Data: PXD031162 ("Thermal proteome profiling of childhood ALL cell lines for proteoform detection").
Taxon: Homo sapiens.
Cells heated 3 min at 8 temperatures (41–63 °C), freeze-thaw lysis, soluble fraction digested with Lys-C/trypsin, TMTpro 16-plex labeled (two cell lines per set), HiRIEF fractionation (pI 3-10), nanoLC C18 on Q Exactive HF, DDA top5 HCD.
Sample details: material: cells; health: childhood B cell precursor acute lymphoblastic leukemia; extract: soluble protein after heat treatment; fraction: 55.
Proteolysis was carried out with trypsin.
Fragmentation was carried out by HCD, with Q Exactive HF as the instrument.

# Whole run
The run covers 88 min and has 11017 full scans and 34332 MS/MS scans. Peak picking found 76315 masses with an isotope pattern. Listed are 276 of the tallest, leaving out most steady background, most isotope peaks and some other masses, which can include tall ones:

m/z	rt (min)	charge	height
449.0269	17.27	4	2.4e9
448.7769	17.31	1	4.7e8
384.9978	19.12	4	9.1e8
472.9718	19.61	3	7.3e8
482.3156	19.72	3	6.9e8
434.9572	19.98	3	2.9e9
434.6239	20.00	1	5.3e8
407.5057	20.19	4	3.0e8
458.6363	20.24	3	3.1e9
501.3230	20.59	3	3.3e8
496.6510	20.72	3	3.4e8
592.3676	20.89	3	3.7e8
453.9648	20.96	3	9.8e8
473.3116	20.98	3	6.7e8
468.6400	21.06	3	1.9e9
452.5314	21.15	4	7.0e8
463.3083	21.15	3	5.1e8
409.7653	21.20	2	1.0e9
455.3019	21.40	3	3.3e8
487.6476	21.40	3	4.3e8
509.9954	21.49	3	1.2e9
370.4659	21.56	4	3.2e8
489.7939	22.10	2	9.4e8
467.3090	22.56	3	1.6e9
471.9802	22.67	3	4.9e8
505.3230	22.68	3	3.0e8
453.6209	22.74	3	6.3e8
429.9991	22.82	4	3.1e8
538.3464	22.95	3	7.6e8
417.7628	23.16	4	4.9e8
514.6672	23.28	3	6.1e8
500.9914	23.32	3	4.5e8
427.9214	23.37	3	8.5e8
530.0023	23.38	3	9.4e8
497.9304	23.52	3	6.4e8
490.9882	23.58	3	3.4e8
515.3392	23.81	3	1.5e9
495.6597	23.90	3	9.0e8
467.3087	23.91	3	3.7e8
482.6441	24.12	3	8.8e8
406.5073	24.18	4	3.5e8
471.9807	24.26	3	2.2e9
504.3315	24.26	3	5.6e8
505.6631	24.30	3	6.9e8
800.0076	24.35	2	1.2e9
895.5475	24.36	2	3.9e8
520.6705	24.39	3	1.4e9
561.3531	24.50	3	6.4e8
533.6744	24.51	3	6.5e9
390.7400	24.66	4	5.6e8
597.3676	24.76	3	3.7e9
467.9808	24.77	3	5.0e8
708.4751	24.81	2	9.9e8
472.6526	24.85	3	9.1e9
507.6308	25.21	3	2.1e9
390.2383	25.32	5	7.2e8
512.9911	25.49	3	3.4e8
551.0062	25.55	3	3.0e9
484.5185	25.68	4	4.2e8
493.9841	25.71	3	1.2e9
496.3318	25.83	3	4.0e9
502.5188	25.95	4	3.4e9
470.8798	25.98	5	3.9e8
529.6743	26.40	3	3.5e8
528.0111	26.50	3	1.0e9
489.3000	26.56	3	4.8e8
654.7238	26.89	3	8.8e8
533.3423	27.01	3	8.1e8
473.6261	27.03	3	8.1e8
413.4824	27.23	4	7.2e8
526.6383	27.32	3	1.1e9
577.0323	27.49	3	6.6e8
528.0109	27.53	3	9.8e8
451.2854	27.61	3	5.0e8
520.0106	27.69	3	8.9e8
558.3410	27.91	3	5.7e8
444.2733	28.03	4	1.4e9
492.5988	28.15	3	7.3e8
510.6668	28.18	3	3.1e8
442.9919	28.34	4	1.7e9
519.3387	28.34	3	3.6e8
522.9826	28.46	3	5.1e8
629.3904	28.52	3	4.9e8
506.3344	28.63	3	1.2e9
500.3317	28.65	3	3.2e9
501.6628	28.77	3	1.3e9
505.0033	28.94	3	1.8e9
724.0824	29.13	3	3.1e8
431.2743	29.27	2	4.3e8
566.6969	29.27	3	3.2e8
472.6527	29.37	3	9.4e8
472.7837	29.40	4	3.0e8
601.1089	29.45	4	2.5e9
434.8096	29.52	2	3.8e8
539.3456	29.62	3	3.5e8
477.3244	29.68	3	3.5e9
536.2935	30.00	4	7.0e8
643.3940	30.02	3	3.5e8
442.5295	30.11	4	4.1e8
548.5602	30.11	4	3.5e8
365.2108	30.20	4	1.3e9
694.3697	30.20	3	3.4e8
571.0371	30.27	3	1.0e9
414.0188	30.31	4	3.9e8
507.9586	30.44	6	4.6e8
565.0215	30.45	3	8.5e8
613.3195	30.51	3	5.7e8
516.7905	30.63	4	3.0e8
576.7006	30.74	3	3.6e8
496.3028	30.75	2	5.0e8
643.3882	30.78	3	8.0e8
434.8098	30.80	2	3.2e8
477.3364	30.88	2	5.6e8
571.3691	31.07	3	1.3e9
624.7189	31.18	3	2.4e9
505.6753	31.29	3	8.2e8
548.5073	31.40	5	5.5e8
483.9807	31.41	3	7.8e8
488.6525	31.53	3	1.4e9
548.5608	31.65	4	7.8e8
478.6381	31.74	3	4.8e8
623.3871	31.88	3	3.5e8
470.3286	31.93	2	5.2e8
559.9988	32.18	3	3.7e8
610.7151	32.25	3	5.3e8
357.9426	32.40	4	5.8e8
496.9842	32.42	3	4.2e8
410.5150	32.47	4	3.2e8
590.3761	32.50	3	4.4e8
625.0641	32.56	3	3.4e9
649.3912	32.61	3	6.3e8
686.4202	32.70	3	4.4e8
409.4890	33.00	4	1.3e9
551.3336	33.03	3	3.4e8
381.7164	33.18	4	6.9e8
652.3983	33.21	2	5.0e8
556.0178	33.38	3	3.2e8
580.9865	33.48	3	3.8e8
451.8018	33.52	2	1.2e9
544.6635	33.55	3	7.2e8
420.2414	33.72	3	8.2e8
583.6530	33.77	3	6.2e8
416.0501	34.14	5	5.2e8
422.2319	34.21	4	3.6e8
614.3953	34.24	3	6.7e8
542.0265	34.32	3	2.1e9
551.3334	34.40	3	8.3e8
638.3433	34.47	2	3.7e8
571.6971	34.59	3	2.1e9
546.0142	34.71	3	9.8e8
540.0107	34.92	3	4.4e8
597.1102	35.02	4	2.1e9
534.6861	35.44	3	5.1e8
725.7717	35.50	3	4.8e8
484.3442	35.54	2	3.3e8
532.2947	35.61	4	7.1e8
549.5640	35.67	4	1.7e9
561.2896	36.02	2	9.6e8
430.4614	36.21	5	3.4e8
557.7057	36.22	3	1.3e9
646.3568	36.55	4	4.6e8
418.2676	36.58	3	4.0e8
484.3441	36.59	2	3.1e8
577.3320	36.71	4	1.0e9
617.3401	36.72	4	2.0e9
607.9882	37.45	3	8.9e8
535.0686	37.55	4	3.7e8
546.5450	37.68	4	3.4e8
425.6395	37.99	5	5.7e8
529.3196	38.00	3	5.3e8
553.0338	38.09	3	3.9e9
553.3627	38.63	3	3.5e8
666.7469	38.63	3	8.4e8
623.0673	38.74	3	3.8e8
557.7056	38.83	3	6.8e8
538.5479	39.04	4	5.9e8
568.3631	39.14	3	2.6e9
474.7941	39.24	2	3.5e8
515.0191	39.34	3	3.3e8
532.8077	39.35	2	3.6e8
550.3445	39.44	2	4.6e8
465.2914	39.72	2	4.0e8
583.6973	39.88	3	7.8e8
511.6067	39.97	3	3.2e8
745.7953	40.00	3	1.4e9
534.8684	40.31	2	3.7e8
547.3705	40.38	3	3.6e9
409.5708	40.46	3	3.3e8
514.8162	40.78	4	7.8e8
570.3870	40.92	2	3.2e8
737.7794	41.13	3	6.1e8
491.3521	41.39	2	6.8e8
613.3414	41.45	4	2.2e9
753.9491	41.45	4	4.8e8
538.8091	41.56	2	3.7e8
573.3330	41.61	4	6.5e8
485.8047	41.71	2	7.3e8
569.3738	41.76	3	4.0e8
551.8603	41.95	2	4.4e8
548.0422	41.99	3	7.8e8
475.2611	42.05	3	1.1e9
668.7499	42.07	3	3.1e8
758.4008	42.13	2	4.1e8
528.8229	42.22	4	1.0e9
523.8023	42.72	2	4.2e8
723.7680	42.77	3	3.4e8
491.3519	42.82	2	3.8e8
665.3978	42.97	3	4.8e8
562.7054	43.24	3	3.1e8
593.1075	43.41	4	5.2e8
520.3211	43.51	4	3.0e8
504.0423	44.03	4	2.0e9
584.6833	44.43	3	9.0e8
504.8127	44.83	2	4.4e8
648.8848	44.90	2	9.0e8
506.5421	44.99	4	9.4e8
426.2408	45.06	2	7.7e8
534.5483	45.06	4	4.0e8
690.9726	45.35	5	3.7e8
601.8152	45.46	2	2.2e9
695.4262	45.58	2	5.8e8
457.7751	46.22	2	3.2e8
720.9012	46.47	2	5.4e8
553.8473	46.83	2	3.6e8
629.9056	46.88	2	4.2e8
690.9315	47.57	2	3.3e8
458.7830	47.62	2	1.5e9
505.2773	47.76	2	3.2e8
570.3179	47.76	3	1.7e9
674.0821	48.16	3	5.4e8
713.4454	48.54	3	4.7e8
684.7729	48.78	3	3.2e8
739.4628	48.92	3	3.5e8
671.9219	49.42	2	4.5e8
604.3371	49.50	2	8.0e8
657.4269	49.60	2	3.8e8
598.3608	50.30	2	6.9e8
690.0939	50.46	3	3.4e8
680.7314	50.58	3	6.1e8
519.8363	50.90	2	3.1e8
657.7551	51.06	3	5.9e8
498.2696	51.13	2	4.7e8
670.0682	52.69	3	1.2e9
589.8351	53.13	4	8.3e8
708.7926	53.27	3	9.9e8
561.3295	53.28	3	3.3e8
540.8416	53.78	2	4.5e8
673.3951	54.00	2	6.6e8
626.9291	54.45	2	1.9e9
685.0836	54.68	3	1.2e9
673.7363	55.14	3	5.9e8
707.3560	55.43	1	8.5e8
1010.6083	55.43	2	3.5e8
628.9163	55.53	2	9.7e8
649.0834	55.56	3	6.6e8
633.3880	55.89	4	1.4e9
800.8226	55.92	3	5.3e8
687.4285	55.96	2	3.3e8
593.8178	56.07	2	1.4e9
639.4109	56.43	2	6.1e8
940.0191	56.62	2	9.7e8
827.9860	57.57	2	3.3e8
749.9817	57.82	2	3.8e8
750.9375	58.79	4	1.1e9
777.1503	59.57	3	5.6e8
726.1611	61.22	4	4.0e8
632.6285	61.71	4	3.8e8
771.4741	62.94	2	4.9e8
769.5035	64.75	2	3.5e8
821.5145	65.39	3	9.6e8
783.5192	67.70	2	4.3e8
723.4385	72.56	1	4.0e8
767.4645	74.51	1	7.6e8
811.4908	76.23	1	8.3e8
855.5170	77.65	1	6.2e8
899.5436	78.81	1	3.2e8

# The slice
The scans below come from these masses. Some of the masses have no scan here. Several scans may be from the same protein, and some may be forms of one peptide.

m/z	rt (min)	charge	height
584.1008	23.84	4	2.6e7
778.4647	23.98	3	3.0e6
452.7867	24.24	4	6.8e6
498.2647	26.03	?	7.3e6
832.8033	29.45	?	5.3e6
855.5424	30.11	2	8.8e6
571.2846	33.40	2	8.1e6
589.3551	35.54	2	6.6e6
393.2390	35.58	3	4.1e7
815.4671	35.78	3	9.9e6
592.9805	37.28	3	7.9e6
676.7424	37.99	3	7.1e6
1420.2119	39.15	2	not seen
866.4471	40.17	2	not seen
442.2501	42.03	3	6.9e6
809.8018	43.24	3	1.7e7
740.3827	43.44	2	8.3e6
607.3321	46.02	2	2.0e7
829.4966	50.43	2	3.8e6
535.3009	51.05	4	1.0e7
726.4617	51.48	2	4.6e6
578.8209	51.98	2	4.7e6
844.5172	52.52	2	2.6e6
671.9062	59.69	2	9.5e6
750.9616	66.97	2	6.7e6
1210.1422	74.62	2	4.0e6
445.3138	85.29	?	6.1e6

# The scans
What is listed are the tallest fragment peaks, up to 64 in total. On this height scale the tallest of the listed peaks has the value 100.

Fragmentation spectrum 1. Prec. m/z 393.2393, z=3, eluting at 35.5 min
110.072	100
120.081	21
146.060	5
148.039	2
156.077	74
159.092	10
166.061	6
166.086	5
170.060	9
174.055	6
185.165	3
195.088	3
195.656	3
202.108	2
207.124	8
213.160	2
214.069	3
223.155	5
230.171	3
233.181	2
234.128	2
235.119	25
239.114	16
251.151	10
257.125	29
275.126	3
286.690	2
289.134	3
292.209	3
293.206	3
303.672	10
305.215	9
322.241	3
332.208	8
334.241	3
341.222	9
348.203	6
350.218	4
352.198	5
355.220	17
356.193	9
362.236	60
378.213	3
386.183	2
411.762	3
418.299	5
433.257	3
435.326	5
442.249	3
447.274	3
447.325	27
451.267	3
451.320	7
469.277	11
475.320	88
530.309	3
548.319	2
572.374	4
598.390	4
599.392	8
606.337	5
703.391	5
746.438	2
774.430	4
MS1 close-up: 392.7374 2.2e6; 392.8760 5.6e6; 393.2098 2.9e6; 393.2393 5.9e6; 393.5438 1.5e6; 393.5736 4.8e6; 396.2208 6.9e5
Putative peptide: [TMTpro]-GIPHLVTH
Certainty: 99%
Other contenders: -
Peak annotations: 110.072 Imm-H; 156.077 y1; 185.165 internal-LV-CO; 207.124 internal-PH-CO; 213.160 internal-LV; 223.155 internal-HL-CO; 235.119 internal-PH; 239.114 y2-H2O; 251.151 internal-HL; 257.125 y2; 303.672 y5(2+); 305.215 cleaved tag; 334.241 a1; 348.203 internal-IPH; 350.218 internal-HLV; 352.198 y6(2+); 355.220 b4(2+); 356.193 y3; 362.236 b1; 411.762 b5(2+); 447.274 internal-PHLV; 447.325 a2; 451.267 y4-H2O; 469.277 y4; 475.320 b2; 548.319 internal-PHLVT; 572.374 b3; 606.337 y5; 703.391 y6

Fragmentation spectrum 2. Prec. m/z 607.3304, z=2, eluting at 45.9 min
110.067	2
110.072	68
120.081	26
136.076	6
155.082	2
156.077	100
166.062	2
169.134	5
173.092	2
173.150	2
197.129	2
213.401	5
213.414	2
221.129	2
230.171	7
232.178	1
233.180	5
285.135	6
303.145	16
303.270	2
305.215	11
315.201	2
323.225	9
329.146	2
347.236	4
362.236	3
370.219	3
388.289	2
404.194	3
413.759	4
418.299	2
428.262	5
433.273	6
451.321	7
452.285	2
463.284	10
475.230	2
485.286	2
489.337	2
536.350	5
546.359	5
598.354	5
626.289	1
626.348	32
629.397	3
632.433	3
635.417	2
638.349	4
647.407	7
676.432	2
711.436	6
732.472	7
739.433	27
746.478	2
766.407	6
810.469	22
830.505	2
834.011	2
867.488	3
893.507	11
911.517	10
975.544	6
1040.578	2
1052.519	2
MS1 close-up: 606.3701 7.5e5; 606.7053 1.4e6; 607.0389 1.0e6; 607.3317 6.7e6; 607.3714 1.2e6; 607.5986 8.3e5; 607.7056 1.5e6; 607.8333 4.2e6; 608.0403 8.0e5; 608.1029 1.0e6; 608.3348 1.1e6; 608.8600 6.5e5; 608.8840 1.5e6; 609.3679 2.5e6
Putative peptide: [TMTpro]-GTYLATFH
Certainty: 99%
Other contenders: -
Peak annotations: 110.072 Imm-H; 120.081 Imm-F; 136.076 Imm-Y; 155.082 internal-AT-H2O; 156.077 y1; 173.092 internal-AT; 285.135 y2-H2O; 303.145 y2; 305.215 cleaved tag; 362.236 b1; 404.194 y3; 463.284 b2; 475.230 y4; 598.354 a3; 626.348 b3; 711.436 a4; 739.433 b4; 810.469 b5; 893.507 b6-H2O; 911.517 b6; 1040.578 b7-H2O

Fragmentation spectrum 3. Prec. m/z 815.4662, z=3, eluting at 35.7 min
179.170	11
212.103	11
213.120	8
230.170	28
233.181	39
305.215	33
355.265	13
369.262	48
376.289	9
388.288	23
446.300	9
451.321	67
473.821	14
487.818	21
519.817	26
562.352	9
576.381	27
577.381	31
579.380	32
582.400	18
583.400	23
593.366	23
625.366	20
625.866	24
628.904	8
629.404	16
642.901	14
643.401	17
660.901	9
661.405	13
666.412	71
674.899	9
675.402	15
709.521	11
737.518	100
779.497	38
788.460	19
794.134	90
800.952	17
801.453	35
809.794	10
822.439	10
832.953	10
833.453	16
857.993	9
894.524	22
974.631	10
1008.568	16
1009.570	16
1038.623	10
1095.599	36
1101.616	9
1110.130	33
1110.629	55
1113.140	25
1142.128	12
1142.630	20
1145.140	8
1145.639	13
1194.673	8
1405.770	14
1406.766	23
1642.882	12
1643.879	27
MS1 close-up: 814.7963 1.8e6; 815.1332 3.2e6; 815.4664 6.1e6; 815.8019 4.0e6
Putative peptide: [TMTpro]-K[TMTpro]PGM[Oxidation]PNVSNDLSQK[TMTpro] with an M+1 precursor
Certainty: 90%
Other contenders: -
Peak annotations: 305.215 cleaved tag; 369.262 b1(2+); 446.300 b3(2+); 451.321 y1; 519.817 b4(2+); 562.352 y2-NH3; 579.380 y2; 625.366 b6(2+); 625.866 b6(2+) M+1; 666.412 y3; 674.899 b7(2+); 675.402 b7(2+) M+1; 709.521 a1; 737.518 b1; 779.497 y4; 832.953 b10(2+); 833.453 b10(2+) M+1; 894.524 y5; 974.631 b4-CH4SO; 1008.568 y6; 1009.570 y6 M+1; 1038.623 b4; 1095.599 y7; 1194.673 y8; 1405.770 y10; 1406.766 y10 M+1; 1642.882 y13-CH4SO; 1643.879 y13-CH4SO M+1

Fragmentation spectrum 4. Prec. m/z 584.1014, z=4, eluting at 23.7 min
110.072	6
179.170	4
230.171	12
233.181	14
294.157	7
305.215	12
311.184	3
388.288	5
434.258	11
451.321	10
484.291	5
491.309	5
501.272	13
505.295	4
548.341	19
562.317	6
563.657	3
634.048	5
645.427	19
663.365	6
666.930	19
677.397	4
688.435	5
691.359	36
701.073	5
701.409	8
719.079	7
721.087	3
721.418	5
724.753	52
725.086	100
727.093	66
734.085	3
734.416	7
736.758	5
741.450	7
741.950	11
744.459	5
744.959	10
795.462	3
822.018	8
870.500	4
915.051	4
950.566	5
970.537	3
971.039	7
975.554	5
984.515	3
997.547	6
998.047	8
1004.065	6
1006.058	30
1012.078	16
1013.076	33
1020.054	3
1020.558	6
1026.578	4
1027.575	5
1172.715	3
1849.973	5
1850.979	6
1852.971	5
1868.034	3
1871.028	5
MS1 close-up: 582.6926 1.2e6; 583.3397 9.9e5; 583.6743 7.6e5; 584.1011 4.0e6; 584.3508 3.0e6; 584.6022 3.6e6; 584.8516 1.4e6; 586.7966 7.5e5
Putative peptide: [TMTpro]-EAGEPGRPGTK[TMTpro]PPK[TMTpro]
Certainty: 99%
Other contenders: -
Peak annotations: 305.215 cleaved tag; 311.184 internal-PGR; 434.258 b1; 451.321 y1; 501.272 b7(2+); 505.295 b2; 562.317 b3; 563.657 b11(3+); 634.048 y13(3+); 645.427 y3; 663.365 a4; 666.930 y7(2+); 688.435 internal-PGTK[TMTpro]; 691.359 b4; 822.018 y10(2+); 915.051 y12(2+); 950.566 y13(2+); 984.515 b7-NH3

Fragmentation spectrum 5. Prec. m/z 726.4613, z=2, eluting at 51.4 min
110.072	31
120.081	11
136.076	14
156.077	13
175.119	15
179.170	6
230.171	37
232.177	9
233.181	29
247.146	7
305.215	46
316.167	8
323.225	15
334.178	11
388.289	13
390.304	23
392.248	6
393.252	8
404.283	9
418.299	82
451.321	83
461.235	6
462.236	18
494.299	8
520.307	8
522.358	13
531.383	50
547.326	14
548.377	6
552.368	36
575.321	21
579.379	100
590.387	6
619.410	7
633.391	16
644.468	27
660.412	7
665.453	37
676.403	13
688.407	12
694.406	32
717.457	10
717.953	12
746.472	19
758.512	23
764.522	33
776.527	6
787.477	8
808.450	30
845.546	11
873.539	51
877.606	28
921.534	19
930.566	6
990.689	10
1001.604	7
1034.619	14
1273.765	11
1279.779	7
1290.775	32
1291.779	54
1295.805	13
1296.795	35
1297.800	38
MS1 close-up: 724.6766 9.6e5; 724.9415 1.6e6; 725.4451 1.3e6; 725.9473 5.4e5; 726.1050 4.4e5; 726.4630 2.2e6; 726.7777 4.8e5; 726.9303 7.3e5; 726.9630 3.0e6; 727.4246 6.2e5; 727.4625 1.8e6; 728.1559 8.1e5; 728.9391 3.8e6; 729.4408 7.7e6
Putative peptide: [TMTpro]-LLLNN[Deamidated]GAK[TMTpro]
Certainty: 99%
Other contenders: -
Peak annotations: 305.215 cleaved tag; 390.304 a1; 418.299 b1; 451.321 y1; 522.358 y2; 531.383 b2; 579.379 y3; 644.468 b3; 694.406 y4; 717.457 p-H2O(2+); 717.953 p-H2O(2+) M+1; 758.512 b4; 808.450 y5; 845.546 a5; 873.539 b5; 921.534 y6; 930.566 b6; 1001.604 b7; 1034.619 y7

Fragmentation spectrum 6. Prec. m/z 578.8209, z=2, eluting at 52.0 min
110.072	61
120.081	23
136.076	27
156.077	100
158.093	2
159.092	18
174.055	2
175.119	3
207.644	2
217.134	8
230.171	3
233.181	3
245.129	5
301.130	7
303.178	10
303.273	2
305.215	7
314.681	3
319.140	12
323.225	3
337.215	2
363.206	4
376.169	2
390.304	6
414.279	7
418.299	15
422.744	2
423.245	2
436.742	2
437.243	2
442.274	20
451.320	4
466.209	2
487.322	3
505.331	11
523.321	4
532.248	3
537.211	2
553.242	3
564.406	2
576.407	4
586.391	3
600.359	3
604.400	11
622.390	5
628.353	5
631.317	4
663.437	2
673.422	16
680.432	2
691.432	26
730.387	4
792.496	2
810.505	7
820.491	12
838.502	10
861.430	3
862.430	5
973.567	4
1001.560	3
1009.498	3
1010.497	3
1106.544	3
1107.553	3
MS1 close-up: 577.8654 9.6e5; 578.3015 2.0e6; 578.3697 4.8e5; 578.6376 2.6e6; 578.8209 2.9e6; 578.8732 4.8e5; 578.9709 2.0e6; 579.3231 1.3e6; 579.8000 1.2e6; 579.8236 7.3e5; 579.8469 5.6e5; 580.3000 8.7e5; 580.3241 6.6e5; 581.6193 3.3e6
Putative peptide: [TMTpro]-ISVSFYH
Certainty: 99%
Other contenders: -
Peak annotations: 110.072 Imm-H; 120.081 Imm-F; 136.076 Imm-Y; 156.077 y1; 301.130 y2-H2O; 305.215 cleaved tag; 319.140 y2; 390.304 a1; 418.299 b1; 466.209 y3; 487.322 b2-H2O; 505.331 b2; 553.242 y4; 576.407 a3; 586.391 b3-H2O; 604.400 b3; 663.437 a4; 673.422 b4-H2O; 691.432 b4; 810.505 a5; 820.491 b5-H2O; 838.502 b5; 973.567 a6; 1001.560 b6

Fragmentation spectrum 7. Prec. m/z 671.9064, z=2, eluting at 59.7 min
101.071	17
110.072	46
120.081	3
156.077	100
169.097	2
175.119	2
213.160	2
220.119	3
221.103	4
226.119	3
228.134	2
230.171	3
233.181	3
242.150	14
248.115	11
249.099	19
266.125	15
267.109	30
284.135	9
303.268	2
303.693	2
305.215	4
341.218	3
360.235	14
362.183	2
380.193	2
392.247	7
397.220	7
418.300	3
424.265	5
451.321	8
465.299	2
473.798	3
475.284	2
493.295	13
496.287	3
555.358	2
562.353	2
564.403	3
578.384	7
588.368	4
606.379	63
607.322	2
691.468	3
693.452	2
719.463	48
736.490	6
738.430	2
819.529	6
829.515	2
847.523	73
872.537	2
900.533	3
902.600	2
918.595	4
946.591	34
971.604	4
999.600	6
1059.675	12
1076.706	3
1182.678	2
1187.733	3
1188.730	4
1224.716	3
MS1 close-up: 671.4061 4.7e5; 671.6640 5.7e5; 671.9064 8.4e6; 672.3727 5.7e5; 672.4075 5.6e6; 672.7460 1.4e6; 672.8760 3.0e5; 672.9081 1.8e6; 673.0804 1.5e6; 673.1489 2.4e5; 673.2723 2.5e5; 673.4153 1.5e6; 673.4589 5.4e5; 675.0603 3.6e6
Putative peptide: [TMTpro]-STLLQVLQH
Certainty: 99%
Other contenders: -
Peak annotations: 101.071 Imm-Q; 110.072 Imm-H; 156.077 y1; 213.160 internal-VL; 228.134 internal-QV; 242.150 internal-LQ; 266.125 y2-H2O; 267.109 y2-NH3; 284.135 y2; 305.215 cleaved tag; 341.218 internal-LQV; 380.193 y3-NH3; 392.247 b1; 397.220 y3; 465.299 a2; 475.284 b2-H2O; 493.295 b2; 496.287 y4; 578.384 a3; 588.368 b3-H2O; 606.379 b3; 607.322 y5-NH3; 691.468 a4; 719.463 b4; 819.529 a5; 829.515 b5-H2O; 847.523 b5; 918.595 a6; 946.591 b6; 1059.675 b7; 1187.733 b8; 1188.730 b8 M+1

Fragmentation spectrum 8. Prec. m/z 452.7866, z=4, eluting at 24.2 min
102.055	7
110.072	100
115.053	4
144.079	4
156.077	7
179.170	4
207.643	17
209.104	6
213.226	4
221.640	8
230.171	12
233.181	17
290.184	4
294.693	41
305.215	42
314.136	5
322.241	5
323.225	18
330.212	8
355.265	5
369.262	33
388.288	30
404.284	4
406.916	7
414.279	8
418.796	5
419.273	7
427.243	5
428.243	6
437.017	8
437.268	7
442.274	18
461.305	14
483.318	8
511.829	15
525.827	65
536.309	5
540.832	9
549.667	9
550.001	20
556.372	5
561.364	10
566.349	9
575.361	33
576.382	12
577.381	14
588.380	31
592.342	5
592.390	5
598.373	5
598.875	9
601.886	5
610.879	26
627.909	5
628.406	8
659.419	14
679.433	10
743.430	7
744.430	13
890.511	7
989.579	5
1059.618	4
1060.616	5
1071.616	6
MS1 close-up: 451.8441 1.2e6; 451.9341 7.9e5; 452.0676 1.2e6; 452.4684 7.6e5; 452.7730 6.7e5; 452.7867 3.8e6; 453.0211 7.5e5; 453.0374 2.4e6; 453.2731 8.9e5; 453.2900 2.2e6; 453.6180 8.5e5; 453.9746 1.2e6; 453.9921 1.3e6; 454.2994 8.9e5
Putative peptide: [TMTpro]-K[TMTpro]PSEVAHK[TMTpro]
Certainty: 98%
Other contenders: -
Peak annotations: 102.055 Imm-E; 110.072 Imm-H; 209.104 internal-AH; 294.693 y2(2+); 305.215 cleaved tag; 314.136 internal-PSE; 330.212 y3(2+); 369.262 b1(2+); 461.305 b3(2+); 525.827 b4(2+); 536.309 y7(2+); 575.361 b5(2+); 588.380 y2; 610.879 b6(2+); 659.419 y3; 1071.616 y7

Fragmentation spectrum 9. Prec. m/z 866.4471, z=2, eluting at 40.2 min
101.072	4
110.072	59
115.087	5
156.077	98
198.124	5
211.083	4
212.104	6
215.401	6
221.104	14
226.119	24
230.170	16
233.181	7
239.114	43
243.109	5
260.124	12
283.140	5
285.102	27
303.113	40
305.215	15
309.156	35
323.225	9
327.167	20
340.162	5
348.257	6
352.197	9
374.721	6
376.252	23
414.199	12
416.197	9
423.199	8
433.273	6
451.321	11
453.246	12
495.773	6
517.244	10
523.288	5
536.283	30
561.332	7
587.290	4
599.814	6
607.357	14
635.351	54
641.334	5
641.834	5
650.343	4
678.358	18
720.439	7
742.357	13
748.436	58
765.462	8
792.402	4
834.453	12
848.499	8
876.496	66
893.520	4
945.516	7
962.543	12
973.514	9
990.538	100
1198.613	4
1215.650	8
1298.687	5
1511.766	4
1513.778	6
Putative peptide: [TMTpro]-AC[Carbamidomethyl]VLQNPQTIM[Oxidation]H
Certainty: 99%
Other contenders: -
Peak annotations: 101.072 Imm-Q; 110.072 Imm-H; 156.077 y1; 198.124 internal-PQ-CO; 212.104 internal-NP; 226.119 internal-PQ; 239.114 y2-CH4SO; 243.109 internal-QN; 285.102 y2-H2O; 303.113 y2; 305.215 cleaved tag; 309.156 internal-PQT-H2O; 327.167 internal-PQT; 340.162 internal-QNP; 348.257 a1; 352.197 y3-CH4SO; 376.252 b1; 416.197 y3; 453.246 y4-CH4SO; 517.244 y4; 536.283 b2; 587.290 internal-PQTIM[Oxidation]; 607.357 a3; 635.351 b3; 678.358 y6-CH4SO; 720.439 a4; 742.357 y6; 748.436 b4; 792.402 y7-CH4SO; 834.453 p-CH4SO(2+); 848.499 a5; 876.496 b5; 962.543 a6; 973.514 b6-NH3; 990.538 b6; 1198.613 b8-NH3; 1215.650 b8; 1298.687 b9-H2O

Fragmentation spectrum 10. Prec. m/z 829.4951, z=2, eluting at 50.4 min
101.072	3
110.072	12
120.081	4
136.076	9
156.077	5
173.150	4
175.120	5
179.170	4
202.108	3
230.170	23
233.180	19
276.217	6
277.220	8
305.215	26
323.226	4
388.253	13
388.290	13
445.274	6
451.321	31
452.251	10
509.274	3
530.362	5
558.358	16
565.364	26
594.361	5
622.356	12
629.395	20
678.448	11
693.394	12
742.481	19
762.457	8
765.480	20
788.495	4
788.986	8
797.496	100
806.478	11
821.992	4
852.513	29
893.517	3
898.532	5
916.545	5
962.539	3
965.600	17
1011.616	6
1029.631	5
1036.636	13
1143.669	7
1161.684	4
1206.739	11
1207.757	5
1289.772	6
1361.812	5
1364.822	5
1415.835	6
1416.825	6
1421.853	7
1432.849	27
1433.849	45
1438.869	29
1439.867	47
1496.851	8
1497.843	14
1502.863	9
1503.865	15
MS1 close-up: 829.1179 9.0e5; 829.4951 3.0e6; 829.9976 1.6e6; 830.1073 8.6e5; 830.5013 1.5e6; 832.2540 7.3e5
Putative peptide: [TMTpro]-M[Oxidation]GLALSSLNK[TMTpro]
Certainty: 99%
Other contenders: -
Peak annotations: 305.215 cleaved tag; 445.274 b2-CH4SO; 451.321 y1; 452.251 b1; 509.274 b2; 558.358 b3-CH4SO; 565.364 y2; 594.361 a3; 622.356 b3; 629.395 b4-CH4SO; 678.448 y3; 693.394 b4; 742.481 b5-CH4SO; 765.480 y4; 797.496 p-CH4SO(2+); 806.478 b5; 852.513 y5; 893.517 b6; 916.545 b7-CH4SO; 962.539 b7-H2O; 965.600 y6; 1029.631 b8-CH4SO; 1036.636 y7; 1143.669 b9-CH4SO; 1206.739 y9

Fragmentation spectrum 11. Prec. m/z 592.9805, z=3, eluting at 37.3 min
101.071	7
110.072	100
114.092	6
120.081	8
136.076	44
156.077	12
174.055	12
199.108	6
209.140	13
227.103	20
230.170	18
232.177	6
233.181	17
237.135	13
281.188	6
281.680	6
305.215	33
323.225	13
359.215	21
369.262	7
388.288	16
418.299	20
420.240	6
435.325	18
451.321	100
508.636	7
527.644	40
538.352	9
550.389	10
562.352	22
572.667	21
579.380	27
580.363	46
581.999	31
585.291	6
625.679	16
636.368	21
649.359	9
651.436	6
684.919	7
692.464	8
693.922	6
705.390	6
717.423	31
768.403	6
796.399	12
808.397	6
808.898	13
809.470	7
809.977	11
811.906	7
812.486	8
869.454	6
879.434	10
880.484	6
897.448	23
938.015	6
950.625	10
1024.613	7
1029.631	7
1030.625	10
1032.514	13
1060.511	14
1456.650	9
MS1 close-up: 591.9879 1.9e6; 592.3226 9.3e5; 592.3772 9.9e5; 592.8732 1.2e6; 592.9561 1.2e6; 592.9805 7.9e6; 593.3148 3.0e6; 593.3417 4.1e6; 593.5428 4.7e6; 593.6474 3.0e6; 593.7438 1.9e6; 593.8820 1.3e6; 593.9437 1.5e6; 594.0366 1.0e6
Putative peptide: [TMTpro]-LW[Dioxidation]C[Carbamidomethyl]TYHEK[TMTpro]
Certainty: 90%
Other contenders: -
Peak annotations: 110.072 Imm-H; 136.076 Imm-Y; 281.680 y2-H2O(2+); 305.215 cleaved tag; 359.215 y3(2+); 418.299 b1; 451.321 y1; 562.352 y2-H2O; 580.363 y2; 636.368 b2; 717.423 y3; 768.403 a3; 796.399 b3; 869.454 a4; 879.434 b4-H2O; 880.484 y4; 897.448 b4; 1032.514 a5; 1060.511 b5

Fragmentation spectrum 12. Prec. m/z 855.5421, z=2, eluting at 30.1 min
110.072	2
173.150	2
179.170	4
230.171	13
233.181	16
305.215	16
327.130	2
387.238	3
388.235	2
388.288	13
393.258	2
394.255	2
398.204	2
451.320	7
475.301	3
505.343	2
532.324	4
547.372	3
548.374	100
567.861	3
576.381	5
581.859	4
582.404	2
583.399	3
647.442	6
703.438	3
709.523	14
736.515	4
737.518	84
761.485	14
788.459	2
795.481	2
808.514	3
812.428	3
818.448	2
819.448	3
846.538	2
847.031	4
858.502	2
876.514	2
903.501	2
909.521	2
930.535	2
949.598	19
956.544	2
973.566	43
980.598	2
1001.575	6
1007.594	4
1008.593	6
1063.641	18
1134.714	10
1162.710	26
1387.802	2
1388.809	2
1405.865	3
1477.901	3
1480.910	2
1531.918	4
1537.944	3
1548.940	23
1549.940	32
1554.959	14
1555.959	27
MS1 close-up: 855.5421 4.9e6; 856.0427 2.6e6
Putative peptide: [TMTpro]-K[TMTpro]PDNVPK[TMTpro]
Certainty: 99%
Other contenders: -
Peak annotations: 305.215 cleaved tag; 327.130 internal-PDN; 451.320 y1; 532.324 b4(2+); 548.374 y2; 581.859 b5(2+); 647.442 y3; 709.523 a1; 737.518 b1; 761.485 y4; 846.538 p-H2O(2+); 847.031 p-NH3(2+); 858.502 y5-H2O; 876.514 y5; 949.598 b3; 956.544 y6-NH3; 973.566 y6; 1063.641 b4; 1134.714 a5; 1162.710 b5

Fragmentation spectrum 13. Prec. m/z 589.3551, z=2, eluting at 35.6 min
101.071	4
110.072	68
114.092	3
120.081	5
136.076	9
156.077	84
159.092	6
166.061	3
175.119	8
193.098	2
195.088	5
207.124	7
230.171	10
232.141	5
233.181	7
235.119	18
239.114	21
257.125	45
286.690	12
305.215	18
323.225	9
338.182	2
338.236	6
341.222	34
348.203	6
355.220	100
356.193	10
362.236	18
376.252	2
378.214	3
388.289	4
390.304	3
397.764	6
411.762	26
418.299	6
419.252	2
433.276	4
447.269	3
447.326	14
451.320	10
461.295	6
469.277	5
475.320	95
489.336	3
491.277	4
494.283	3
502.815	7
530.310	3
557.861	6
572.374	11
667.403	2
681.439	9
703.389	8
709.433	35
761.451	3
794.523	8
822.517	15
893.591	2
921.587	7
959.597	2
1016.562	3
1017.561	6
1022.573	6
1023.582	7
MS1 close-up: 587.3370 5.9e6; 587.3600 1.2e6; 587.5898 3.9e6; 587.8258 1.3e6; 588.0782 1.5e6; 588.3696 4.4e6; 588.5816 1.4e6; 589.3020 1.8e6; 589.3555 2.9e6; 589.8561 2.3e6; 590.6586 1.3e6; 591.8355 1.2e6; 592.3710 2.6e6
The same neutral mass as scan 1, in a different charge state and at about the same time. Shared peaks include that scan's b3, b4(2+), b5(2+), y1, y2, y3, y4 and y6.
Putative peptide: [TMTpro]-GIPHLVTH
Certainty: 99%
Other contenders: -
Peak annotations: 110.072 Imm-H; 156.077 y1; 207.124 internal-PH-CO; 235.119 internal-PH; 239.114 y2-H2O; 257.125 y2; 305.215 cleaved tag; 338.182 y3-H2O; 348.203 internal-IPH; 355.220 b4(2+); 356.193 y3; 362.236 b1; 411.762 b5(2+); 447.269 internal-PHLV; 447.326 a2; 461.295 b6(2+); 469.277 y4; 475.320 b2; 502.815 b7-H2O(2+); 572.374 b3; 681.439 a4; 703.389 y6; 709.433 b4; 794.523 a5; 822.517 b5; 893.591 a6; 921.587 b6

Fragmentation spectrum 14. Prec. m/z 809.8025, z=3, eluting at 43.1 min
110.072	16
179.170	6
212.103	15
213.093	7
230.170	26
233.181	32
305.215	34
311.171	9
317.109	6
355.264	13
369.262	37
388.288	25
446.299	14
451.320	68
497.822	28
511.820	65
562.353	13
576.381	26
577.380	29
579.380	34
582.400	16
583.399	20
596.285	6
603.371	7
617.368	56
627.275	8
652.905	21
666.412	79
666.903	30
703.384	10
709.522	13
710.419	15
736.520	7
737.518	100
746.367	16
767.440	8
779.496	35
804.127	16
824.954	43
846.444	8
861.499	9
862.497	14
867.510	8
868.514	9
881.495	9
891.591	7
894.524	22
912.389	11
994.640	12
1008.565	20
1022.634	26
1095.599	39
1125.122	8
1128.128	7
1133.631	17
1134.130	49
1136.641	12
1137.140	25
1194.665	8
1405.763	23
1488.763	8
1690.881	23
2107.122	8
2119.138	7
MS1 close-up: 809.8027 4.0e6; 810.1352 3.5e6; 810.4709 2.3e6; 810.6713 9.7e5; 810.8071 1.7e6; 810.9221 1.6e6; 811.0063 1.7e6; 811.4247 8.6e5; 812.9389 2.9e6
Putative peptide: [TMTpro]-K[TMTpro]PGMPNVSNDLSQK[TMTpro]
Certainty: 99%
Other contenders: -
Peak annotations: 212.103 internal-PN; 305.215 cleaved tag; 311.171 internal-PNV; 317.109 internal-SND; 369.262 b1(2+); 446.299 b3(2+); 451.320 y1; 511.820 b4(2+); 562.353 y2-NH3; 579.380 y2; 596.285 internal-PGMPNV; 617.368 b6(2+); 627.275 internal-PNVSND; 666.412 y3; 666.903 b7(2+); 703.384 y10(2+); 709.522 a1; 710.419 b8(2+); 737.518 b1; 767.440 b9(2+); 779.496 y4; 804.127 p-NH3(3+); 824.954 b10(2+); 881.495 b11(2+); 891.591 b3; 894.524 y5; 994.640 a4; 1008.565 y6; 1022.634 b4; 1095.599 y7; 1194.665 y8; 1405.763 y10; 1690.881 y13

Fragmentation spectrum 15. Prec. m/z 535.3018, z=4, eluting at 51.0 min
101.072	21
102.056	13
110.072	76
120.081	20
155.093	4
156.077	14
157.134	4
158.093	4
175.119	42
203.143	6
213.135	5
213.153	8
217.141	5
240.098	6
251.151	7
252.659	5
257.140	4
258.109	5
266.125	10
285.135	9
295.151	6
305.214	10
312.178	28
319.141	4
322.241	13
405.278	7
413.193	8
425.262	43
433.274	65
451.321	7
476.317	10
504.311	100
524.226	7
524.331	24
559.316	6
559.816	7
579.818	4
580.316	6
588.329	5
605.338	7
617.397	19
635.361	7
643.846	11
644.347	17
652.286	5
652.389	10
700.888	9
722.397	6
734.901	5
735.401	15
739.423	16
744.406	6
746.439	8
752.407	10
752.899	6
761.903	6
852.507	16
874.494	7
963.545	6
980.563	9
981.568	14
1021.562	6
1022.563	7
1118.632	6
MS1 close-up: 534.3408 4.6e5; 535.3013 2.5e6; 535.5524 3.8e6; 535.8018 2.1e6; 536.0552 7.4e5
Putative peptide: [TMTpro]-QALEQFHQLSQVLHR
Certainty: 99%
Other contenders: -
Peak annotations: 101.072 Imm-Q; 102.056 Imm-E; 110.072 Imm-H; 120.081 Imm-F; 158.093 y1-NH3; 175.119 y1; 213.135 y3(2+); 240.098 internal-EQ-H2O; 251.151 internal-LH; 257.140 internal-FH-CO; 258.109 internal-EQ; 266.125 internal-HQ; 285.135 internal-FH; 295.151 y2-NH3; 305.214 cleaved tag; 312.178 y2; 405.278 a1; 413.193 internal-QFH; 425.262 y3; 433.274 b1; 476.317 a2; 504.311 b2; 524.331 y4; 559.316 y9(2+); 559.816 y9(2+) M+1; 579.818 b7(2+); 617.397 b3; 635.361 y5-NH3; 643.846 b8(2+); 652.389 y5; 722.397 y6-NH3; 734.901 b10-H2O(2+); 739.423 y6; 746.439 b4; 852.507 y7; 874.494 b5; 963.545 y8-NH3; 980.563 y8; 1021.562 b6; 1022.563 b6 M+1

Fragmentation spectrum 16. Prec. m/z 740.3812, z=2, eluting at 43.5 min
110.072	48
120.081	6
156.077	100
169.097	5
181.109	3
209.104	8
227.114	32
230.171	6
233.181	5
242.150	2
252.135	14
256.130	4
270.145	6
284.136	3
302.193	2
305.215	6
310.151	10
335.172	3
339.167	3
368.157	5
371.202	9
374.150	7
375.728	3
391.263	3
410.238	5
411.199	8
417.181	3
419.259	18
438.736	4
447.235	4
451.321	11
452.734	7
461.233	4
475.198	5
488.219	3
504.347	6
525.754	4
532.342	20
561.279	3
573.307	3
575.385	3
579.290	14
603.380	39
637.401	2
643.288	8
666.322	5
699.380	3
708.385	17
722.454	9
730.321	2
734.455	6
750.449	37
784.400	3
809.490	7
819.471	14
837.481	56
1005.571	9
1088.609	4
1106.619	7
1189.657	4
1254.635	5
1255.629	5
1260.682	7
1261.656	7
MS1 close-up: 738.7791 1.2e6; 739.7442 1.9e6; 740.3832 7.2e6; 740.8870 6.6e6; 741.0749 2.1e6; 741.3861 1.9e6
Putative peptide: [TMTpro]-NLAFSPATM[Oxidation]AH
Certainty: 99%
Other contenders: -
Peak annotations: 110.072 Imm-H; 120.081 Imm-F; 156.077 y1; 169.097 internal-PA; 209.104 y2-H2O; 227.114 y2; 252.135 internal-PAT-H2O; 256.130 internal-SPA; 270.145 internal-PAT; 305.215 cleaved tag; 310.151 y3-CH4SO; 374.150 y3; 391.263 a1; 411.199 y4-CH4SO; 417.181 internal-PATM[Oxidation]; 419.259 b1; 475.198 y4; 488.219 internal-PATM[Oxidation]A; 504.347 a2; 532.342 b2; 575.385 a3; 579.290 y6-CH4SO; 603.380 b3; 643.288 y6; 666.322 y7-CH4SO; 708.385 p-CH4SO(2+); 722.454 a4; 730.321 y7; 750.449 b4; 809.490 a5; 819.471 b5-H2O; 837.481 b5; 1005.571 b7; 1088.609 b8-H2O; 1106.619 b8; 1189.657 b9-CH4SO

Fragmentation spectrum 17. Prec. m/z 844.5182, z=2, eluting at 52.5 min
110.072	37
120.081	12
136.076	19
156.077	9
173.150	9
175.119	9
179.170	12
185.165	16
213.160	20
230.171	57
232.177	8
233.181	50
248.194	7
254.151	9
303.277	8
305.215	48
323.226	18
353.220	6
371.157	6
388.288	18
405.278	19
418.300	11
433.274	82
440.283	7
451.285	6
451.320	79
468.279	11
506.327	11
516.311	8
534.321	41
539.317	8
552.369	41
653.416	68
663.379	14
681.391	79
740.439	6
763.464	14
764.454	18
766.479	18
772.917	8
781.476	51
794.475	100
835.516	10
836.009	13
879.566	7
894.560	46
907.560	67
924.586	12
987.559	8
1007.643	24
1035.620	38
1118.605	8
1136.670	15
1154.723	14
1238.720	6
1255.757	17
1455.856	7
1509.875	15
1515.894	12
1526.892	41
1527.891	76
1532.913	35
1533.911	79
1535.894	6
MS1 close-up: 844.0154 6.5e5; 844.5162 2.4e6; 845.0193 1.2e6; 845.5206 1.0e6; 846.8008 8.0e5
Putative peptide: [TMTpro]-QTFLLQTTK[TMTpro]
Certainty: 99%
Other contenders: -
Peak annotations: 120.081 Imm-F; 305.215 cleaved tag; 405.278 a1; 433.274 b1; 451.320 y1; 506.327 a2; 516.311 b2-H2O; 534.321 b2; 552.369 y2; 653.416 y3; 663.379 b3-H2O; 681.391 b3; 763.464 y4-H2O; 764.454 y4-NH3; 766.479 a4; 781.476 y4; 794.475 b4; 835.516 p-H2O(2+); 836.009 p-NH3(2+); 879.566 a5; 894.560 y5; 907.560 b5; 1007.643 y6; 1035.620 b6; 1136.670 b7; 1154.723 y7; 1255.757 y8

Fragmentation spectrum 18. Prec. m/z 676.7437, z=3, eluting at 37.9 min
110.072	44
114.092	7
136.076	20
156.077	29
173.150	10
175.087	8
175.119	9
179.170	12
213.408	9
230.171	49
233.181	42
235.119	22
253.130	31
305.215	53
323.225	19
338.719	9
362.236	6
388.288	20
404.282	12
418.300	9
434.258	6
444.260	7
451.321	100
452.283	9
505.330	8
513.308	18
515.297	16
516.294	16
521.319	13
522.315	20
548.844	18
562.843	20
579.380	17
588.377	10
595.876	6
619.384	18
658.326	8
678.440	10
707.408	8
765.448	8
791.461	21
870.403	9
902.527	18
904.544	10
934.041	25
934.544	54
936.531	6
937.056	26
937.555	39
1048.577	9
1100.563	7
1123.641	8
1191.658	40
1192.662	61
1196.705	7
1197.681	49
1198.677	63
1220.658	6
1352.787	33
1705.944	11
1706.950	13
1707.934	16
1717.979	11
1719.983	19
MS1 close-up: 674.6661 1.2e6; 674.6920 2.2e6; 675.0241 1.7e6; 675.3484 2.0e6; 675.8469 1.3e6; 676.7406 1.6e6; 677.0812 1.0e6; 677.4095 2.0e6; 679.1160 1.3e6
Putative peptide: [TMTpro]-GK[TMTpro]GC[Propionamide]VLDPQK[TMTpro]
Certainty: 75%
Other contenders: -
Peak annotations: 305.215 cleaved tag; 338.719 y3(2+); 362.236 b1; 444.260 y5-NH3(2+); 451.321 y1; 513.308 b4(2+); 562.843 b5(2+); 579.380 y2; 619.384 b6(2+); 791.461 y4; 904.544 y5; 1352.787 b7

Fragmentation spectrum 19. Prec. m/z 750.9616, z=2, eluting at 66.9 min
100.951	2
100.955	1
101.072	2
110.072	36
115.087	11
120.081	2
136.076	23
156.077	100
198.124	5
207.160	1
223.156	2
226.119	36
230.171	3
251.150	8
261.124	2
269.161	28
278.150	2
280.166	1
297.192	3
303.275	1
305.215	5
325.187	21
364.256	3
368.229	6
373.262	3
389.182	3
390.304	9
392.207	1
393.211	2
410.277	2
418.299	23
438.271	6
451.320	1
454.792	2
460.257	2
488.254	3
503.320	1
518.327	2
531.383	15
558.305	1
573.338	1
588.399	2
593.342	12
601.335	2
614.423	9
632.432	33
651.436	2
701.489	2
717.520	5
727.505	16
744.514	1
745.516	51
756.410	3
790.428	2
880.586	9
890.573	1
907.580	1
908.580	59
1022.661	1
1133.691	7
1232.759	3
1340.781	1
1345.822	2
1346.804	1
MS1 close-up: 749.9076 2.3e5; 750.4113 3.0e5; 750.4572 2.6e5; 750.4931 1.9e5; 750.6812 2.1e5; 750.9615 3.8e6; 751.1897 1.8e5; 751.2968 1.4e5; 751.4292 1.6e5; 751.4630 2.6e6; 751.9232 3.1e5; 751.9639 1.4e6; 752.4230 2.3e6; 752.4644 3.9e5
Putative peptide: [TMTpro]-ILTIYPQVLH
Certainty: 99%
Other contenders: -
Peak annotations: 101.072 Imm-Q; 110.072 Imm-H; 136.076 Imm-Y; 156.077 y1; 198.124 internal-PQ-CO; 226.119 internal-PQ; 251.150 y2-H2O; 261.124 internal-YP; 269.161 y2; 305.215 cleaved tag; 325.187 internal-PQV; 368.229 y3; 389.182 internal-YPQ; 390.304 a1; 418.299 b1; 438.271 internal-PQVL; 488.254 internal-YPQV; 531.383 b2; 593.342 y5; 614.423 b3-H2O; 632.432 b3; 717.520 a4; 727.505 b4-H2O; 745.516 b4; 756.410 y6; 880.586 a5; 890.573 b5-H2O; 908.580 b5; 1133.691 b7; 1232.759 b8

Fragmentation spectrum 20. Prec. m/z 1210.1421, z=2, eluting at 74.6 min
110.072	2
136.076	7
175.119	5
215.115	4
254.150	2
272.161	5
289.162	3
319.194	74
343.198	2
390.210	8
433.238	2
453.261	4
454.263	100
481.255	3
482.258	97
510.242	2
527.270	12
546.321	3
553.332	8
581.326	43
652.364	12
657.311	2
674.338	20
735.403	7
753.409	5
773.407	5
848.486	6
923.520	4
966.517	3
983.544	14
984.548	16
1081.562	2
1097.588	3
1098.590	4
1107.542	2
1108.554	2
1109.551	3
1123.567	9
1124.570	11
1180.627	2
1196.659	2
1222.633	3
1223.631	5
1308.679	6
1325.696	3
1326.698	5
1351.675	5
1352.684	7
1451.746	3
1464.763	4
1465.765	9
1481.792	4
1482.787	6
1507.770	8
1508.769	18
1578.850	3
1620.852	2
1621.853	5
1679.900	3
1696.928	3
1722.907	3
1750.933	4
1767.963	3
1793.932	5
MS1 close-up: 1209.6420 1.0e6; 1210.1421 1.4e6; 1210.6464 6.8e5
Putative peptide: not identified

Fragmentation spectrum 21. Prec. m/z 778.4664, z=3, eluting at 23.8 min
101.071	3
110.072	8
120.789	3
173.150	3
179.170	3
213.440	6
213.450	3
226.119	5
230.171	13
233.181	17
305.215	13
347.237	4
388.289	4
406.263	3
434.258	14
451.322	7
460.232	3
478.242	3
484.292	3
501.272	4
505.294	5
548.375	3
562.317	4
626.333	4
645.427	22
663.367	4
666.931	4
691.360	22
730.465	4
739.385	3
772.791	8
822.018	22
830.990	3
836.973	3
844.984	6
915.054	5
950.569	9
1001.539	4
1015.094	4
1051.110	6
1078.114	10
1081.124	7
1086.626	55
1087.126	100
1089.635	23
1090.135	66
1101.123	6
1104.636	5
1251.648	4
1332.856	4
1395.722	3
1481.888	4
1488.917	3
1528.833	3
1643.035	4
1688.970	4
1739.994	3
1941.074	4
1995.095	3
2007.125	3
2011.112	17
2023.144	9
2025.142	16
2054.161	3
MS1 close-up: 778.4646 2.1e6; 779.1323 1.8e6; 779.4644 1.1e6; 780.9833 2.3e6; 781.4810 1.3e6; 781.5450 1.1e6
The same neutral mass as scan 4, in a different charge state and at about the same time. Shared peaks include scan 4's b4, b7(2+), y1, y3, y7(2+), y10(2+), y12(2+) and y13(2+).
Putative peptide: [TMTpro]-EAGEPGRPGTK[TMTpro]PPK[TMTpro]
Certainty: 99%
Other contenders: -
Peak annotations: 305.215 cleaved tag; 406.263 a1; 434.258 b1; 451.322 y1; 501.272 b7(2+); 505.294 b2; 548.375 y2; 562.317 b3; 645.427 y3; 663.367 a4; 666.931 y7(2+); 691.360 b4; 772.791 p-NH3(3+); 822.018 y10(2+); 844.984 b11(2+); 915.054 y12(2+); 950.569 y13(2+); 1001.539 b7; 1332.856 y7; 1643.035 y10; 1688.970 b11

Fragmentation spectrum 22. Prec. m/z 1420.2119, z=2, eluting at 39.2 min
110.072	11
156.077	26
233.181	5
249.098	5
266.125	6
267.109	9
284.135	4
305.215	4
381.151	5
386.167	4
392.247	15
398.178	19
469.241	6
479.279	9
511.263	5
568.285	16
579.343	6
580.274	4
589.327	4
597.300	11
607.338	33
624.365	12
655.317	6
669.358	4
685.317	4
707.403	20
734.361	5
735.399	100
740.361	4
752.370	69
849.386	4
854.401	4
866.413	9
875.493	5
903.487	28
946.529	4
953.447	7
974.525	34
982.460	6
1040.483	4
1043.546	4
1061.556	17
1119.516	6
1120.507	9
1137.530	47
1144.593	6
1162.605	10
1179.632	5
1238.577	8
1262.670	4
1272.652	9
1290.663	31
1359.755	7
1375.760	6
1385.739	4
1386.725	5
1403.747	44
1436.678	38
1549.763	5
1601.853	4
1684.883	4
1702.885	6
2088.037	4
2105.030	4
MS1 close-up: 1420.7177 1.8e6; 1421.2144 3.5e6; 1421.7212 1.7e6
Putative peptide: [TMTpro]-SSQQPAASTQLPTTPSSNPSGLNQH
Certainty: 99%
Other contenders: -
Peak annotations: 110.072 Imm-H; 156.077 y1; 266.125 y2-H2O; 267.109 y2-NH3; 284.135 y2; 305.215 cleaved tag; 381.151 y3-NH3; 386.167 internal-PSSN; 392.247 b1; 398.178 y3; 469.241 internal-PSGLN; 479.279 b2; 511.263 y4; 568.285 y5; 579.343 a3; 589.327 b3-H2O; 597.300 internal-PSGLNQ; 607.338 b3; 655.317 y6; 707.403 a4; 734.361 y7-H2O; 735.399 b4; 752.370 y7; 849.386 y8-NH3; 866.413 y8; 875.493 a6; 903.487 b6; 946.529 a7; 953.447 y9; 974.525 b7; 1040.483 y10; 1043.546 b8-H2O; 1061.556 b8; 1119.516 y11-H2O; 1120.507 y11-NH3; 1137.530 y11; 1144.593 b9-H2O; 1162.605 b9; 1238.577 y12; 1262.670 a10; 1272.652 b10-H2O; 1290.663 b10; 1375.760 a11; 1385.739 b11-H2O; 1386.725 b11-NH3; 1403.747 b11; 1436.678 y14; 1549.763 y15; 1601.853 b13; 1684.883 b14-H2O; 1702.885 b14; 2105.030 y21

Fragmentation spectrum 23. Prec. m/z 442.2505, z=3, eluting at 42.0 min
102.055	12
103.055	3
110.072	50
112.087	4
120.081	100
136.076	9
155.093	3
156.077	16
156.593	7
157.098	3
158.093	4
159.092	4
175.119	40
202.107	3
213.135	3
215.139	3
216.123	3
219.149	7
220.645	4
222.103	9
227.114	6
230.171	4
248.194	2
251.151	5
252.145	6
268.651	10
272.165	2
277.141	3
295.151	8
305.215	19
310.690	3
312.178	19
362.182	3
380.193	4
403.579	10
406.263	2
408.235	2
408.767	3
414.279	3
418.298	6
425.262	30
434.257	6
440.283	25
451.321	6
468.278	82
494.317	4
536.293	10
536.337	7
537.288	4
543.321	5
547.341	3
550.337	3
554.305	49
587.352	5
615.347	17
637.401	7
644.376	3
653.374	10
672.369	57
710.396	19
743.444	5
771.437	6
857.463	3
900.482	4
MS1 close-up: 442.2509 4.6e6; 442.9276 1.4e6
Putative peptide: [TMTpro]-YFGVELHR
Certainty: 99%
Other contenders: -
Peak annotations: 102.055 Imm-E; 110.072 Imm-H; 112.087 Imm-R-NH3; 120.081 Imm-F; 136.076 Imm-Y; 156.593 y2(2+); 157.098 internal-GV; 158.093 y1-NH3; 175.119 y1; 213.135 y3(2+); 251.151 internal-LH; 268.651 y4-H2O(2+); 295.151 y2-NH3; 305.215 cleaved tag; 312.178 y2; 362.182 internal-ELH-H2O; 380.193 internal-ELH; 408.235 y3-NH3; 425.262 y3; 440.283 a1; 468.278 b1; 536.293 y4-H2O; 554.305 y4; 587.352 a2; 615.347 b2; 644.376 a3; 653.374 y5; 672.369 b3; 710.396 y6; 743.444 a4; 771.437 b4; 857.463 y7; 900.482 b5

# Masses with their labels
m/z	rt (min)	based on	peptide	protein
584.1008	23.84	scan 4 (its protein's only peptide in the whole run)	[TMTpro]-EAGEPGRPGTK[TMTpro]PPK[TMTpro]	SETD1A (rests on one peptide)
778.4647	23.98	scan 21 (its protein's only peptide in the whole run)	[TMTpro]-EAGEPGRPGTK[TMTpro]PPK[TMTpro]	SETD1A (rests on one peptide)
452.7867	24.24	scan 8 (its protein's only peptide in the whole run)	[TMTpro]-K[TMTpro]PSEVAHK[TMTpro]	BEND5 (rests on one peptide)
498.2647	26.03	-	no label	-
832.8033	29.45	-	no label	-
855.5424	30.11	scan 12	[TMTpro]-K[TMTpro]PDNVPK[TMTpro]	RNF20
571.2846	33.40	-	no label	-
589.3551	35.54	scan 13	[TMTpro]-GIPHLVTH	RPS4X (or a close relative)
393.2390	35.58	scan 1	[TMTpro]-GIPHLVTH	RPS4X (or a close relative)
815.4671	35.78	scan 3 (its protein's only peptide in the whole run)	[TMTpro]-K[TMTpro]PGM[Oxidation]PNVSNDLSQK[TMTpro] with an M+1 precursor	EP300 (rests on one peptide)
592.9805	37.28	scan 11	[TMTpro]-LW[Dioxidation]C[Carbamidomethyl]TYHEK[TMTpro]	AKR1B1
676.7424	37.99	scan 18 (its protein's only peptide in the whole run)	[TMTpro]-GK[TMTpro]GC[Propionamide]VLDPQK[TMTpro] (uncertain)	RALGAPA2, if the peptide is right (rests on one peptide)
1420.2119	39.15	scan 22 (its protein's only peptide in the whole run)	[TMTpro]-SSQQPAASTQLPTTPSSNPSGLNQH	NGLY1 (rests on one peptide)
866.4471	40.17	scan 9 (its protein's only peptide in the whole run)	[TMTpro]-AC[Carbamidomethyl]VLQNPQTIM[Oxidation]H	NADK (rests on one peptide)
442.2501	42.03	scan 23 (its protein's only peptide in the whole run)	[TMTpro]-YFGVELHR	MAP3K4 (rests on one peptide)
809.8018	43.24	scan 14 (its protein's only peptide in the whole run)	[TMTpro]-K[TMTpro]PGMPNVSNDLSQK[TMTpro]	EP300 (rests on one peptide)
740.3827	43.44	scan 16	[TMTpro]-NLAFSPATM[Oxidation]AH	RNF213
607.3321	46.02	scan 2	[TMTpro]-GTYLATFH	EIF3B
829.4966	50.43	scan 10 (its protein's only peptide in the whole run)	[TMTpro]-M[Oxidation]GLALSSLNK[TMTpro]	SGTA (rests on one peptide)
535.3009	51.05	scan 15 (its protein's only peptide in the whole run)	[TMTpro]-QALEQFHQLSQVLHR	ANAPC2 (rests on one peptide)
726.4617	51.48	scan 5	[TMTpro]-LLLNN[Deamidated]GAK[TMTpro]	AKR1B1
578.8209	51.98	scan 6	[TMTpro]-ISVSFYH	EIF3B
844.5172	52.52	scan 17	[TMTpro]-QTFLLQTTK[TMTpro]	MTA2
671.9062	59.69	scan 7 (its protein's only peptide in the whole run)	[TMTpro]-STLLQVLQH	TTC4 (rests on one peptide)
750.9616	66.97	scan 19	[TMTpro]-ILTIYPQVLH	RNF213
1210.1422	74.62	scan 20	no label	-
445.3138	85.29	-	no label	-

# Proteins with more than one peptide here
- Scans 2 and 6: 2 peptides of Eukaryotic translation initiation factor 3 subunit B (EIF3B, P55884). These scans cover residues 346-353 and 587-593 of its 814 residues.
- Scans 5 and 11: 2 peptides of Aldo-keto reductase family 1 member B1 (AKR1B1, P15121). These scans cover residues 5-12 and 79-86 of its 316 residues.
- Scans 16 and 19: 2 peptides of E3 ubiquitin-protein ligase RNF213 (RNF213, Q63HN8). These scans cover residues 3831-3840 and 4467-4477 of its 5207 residues.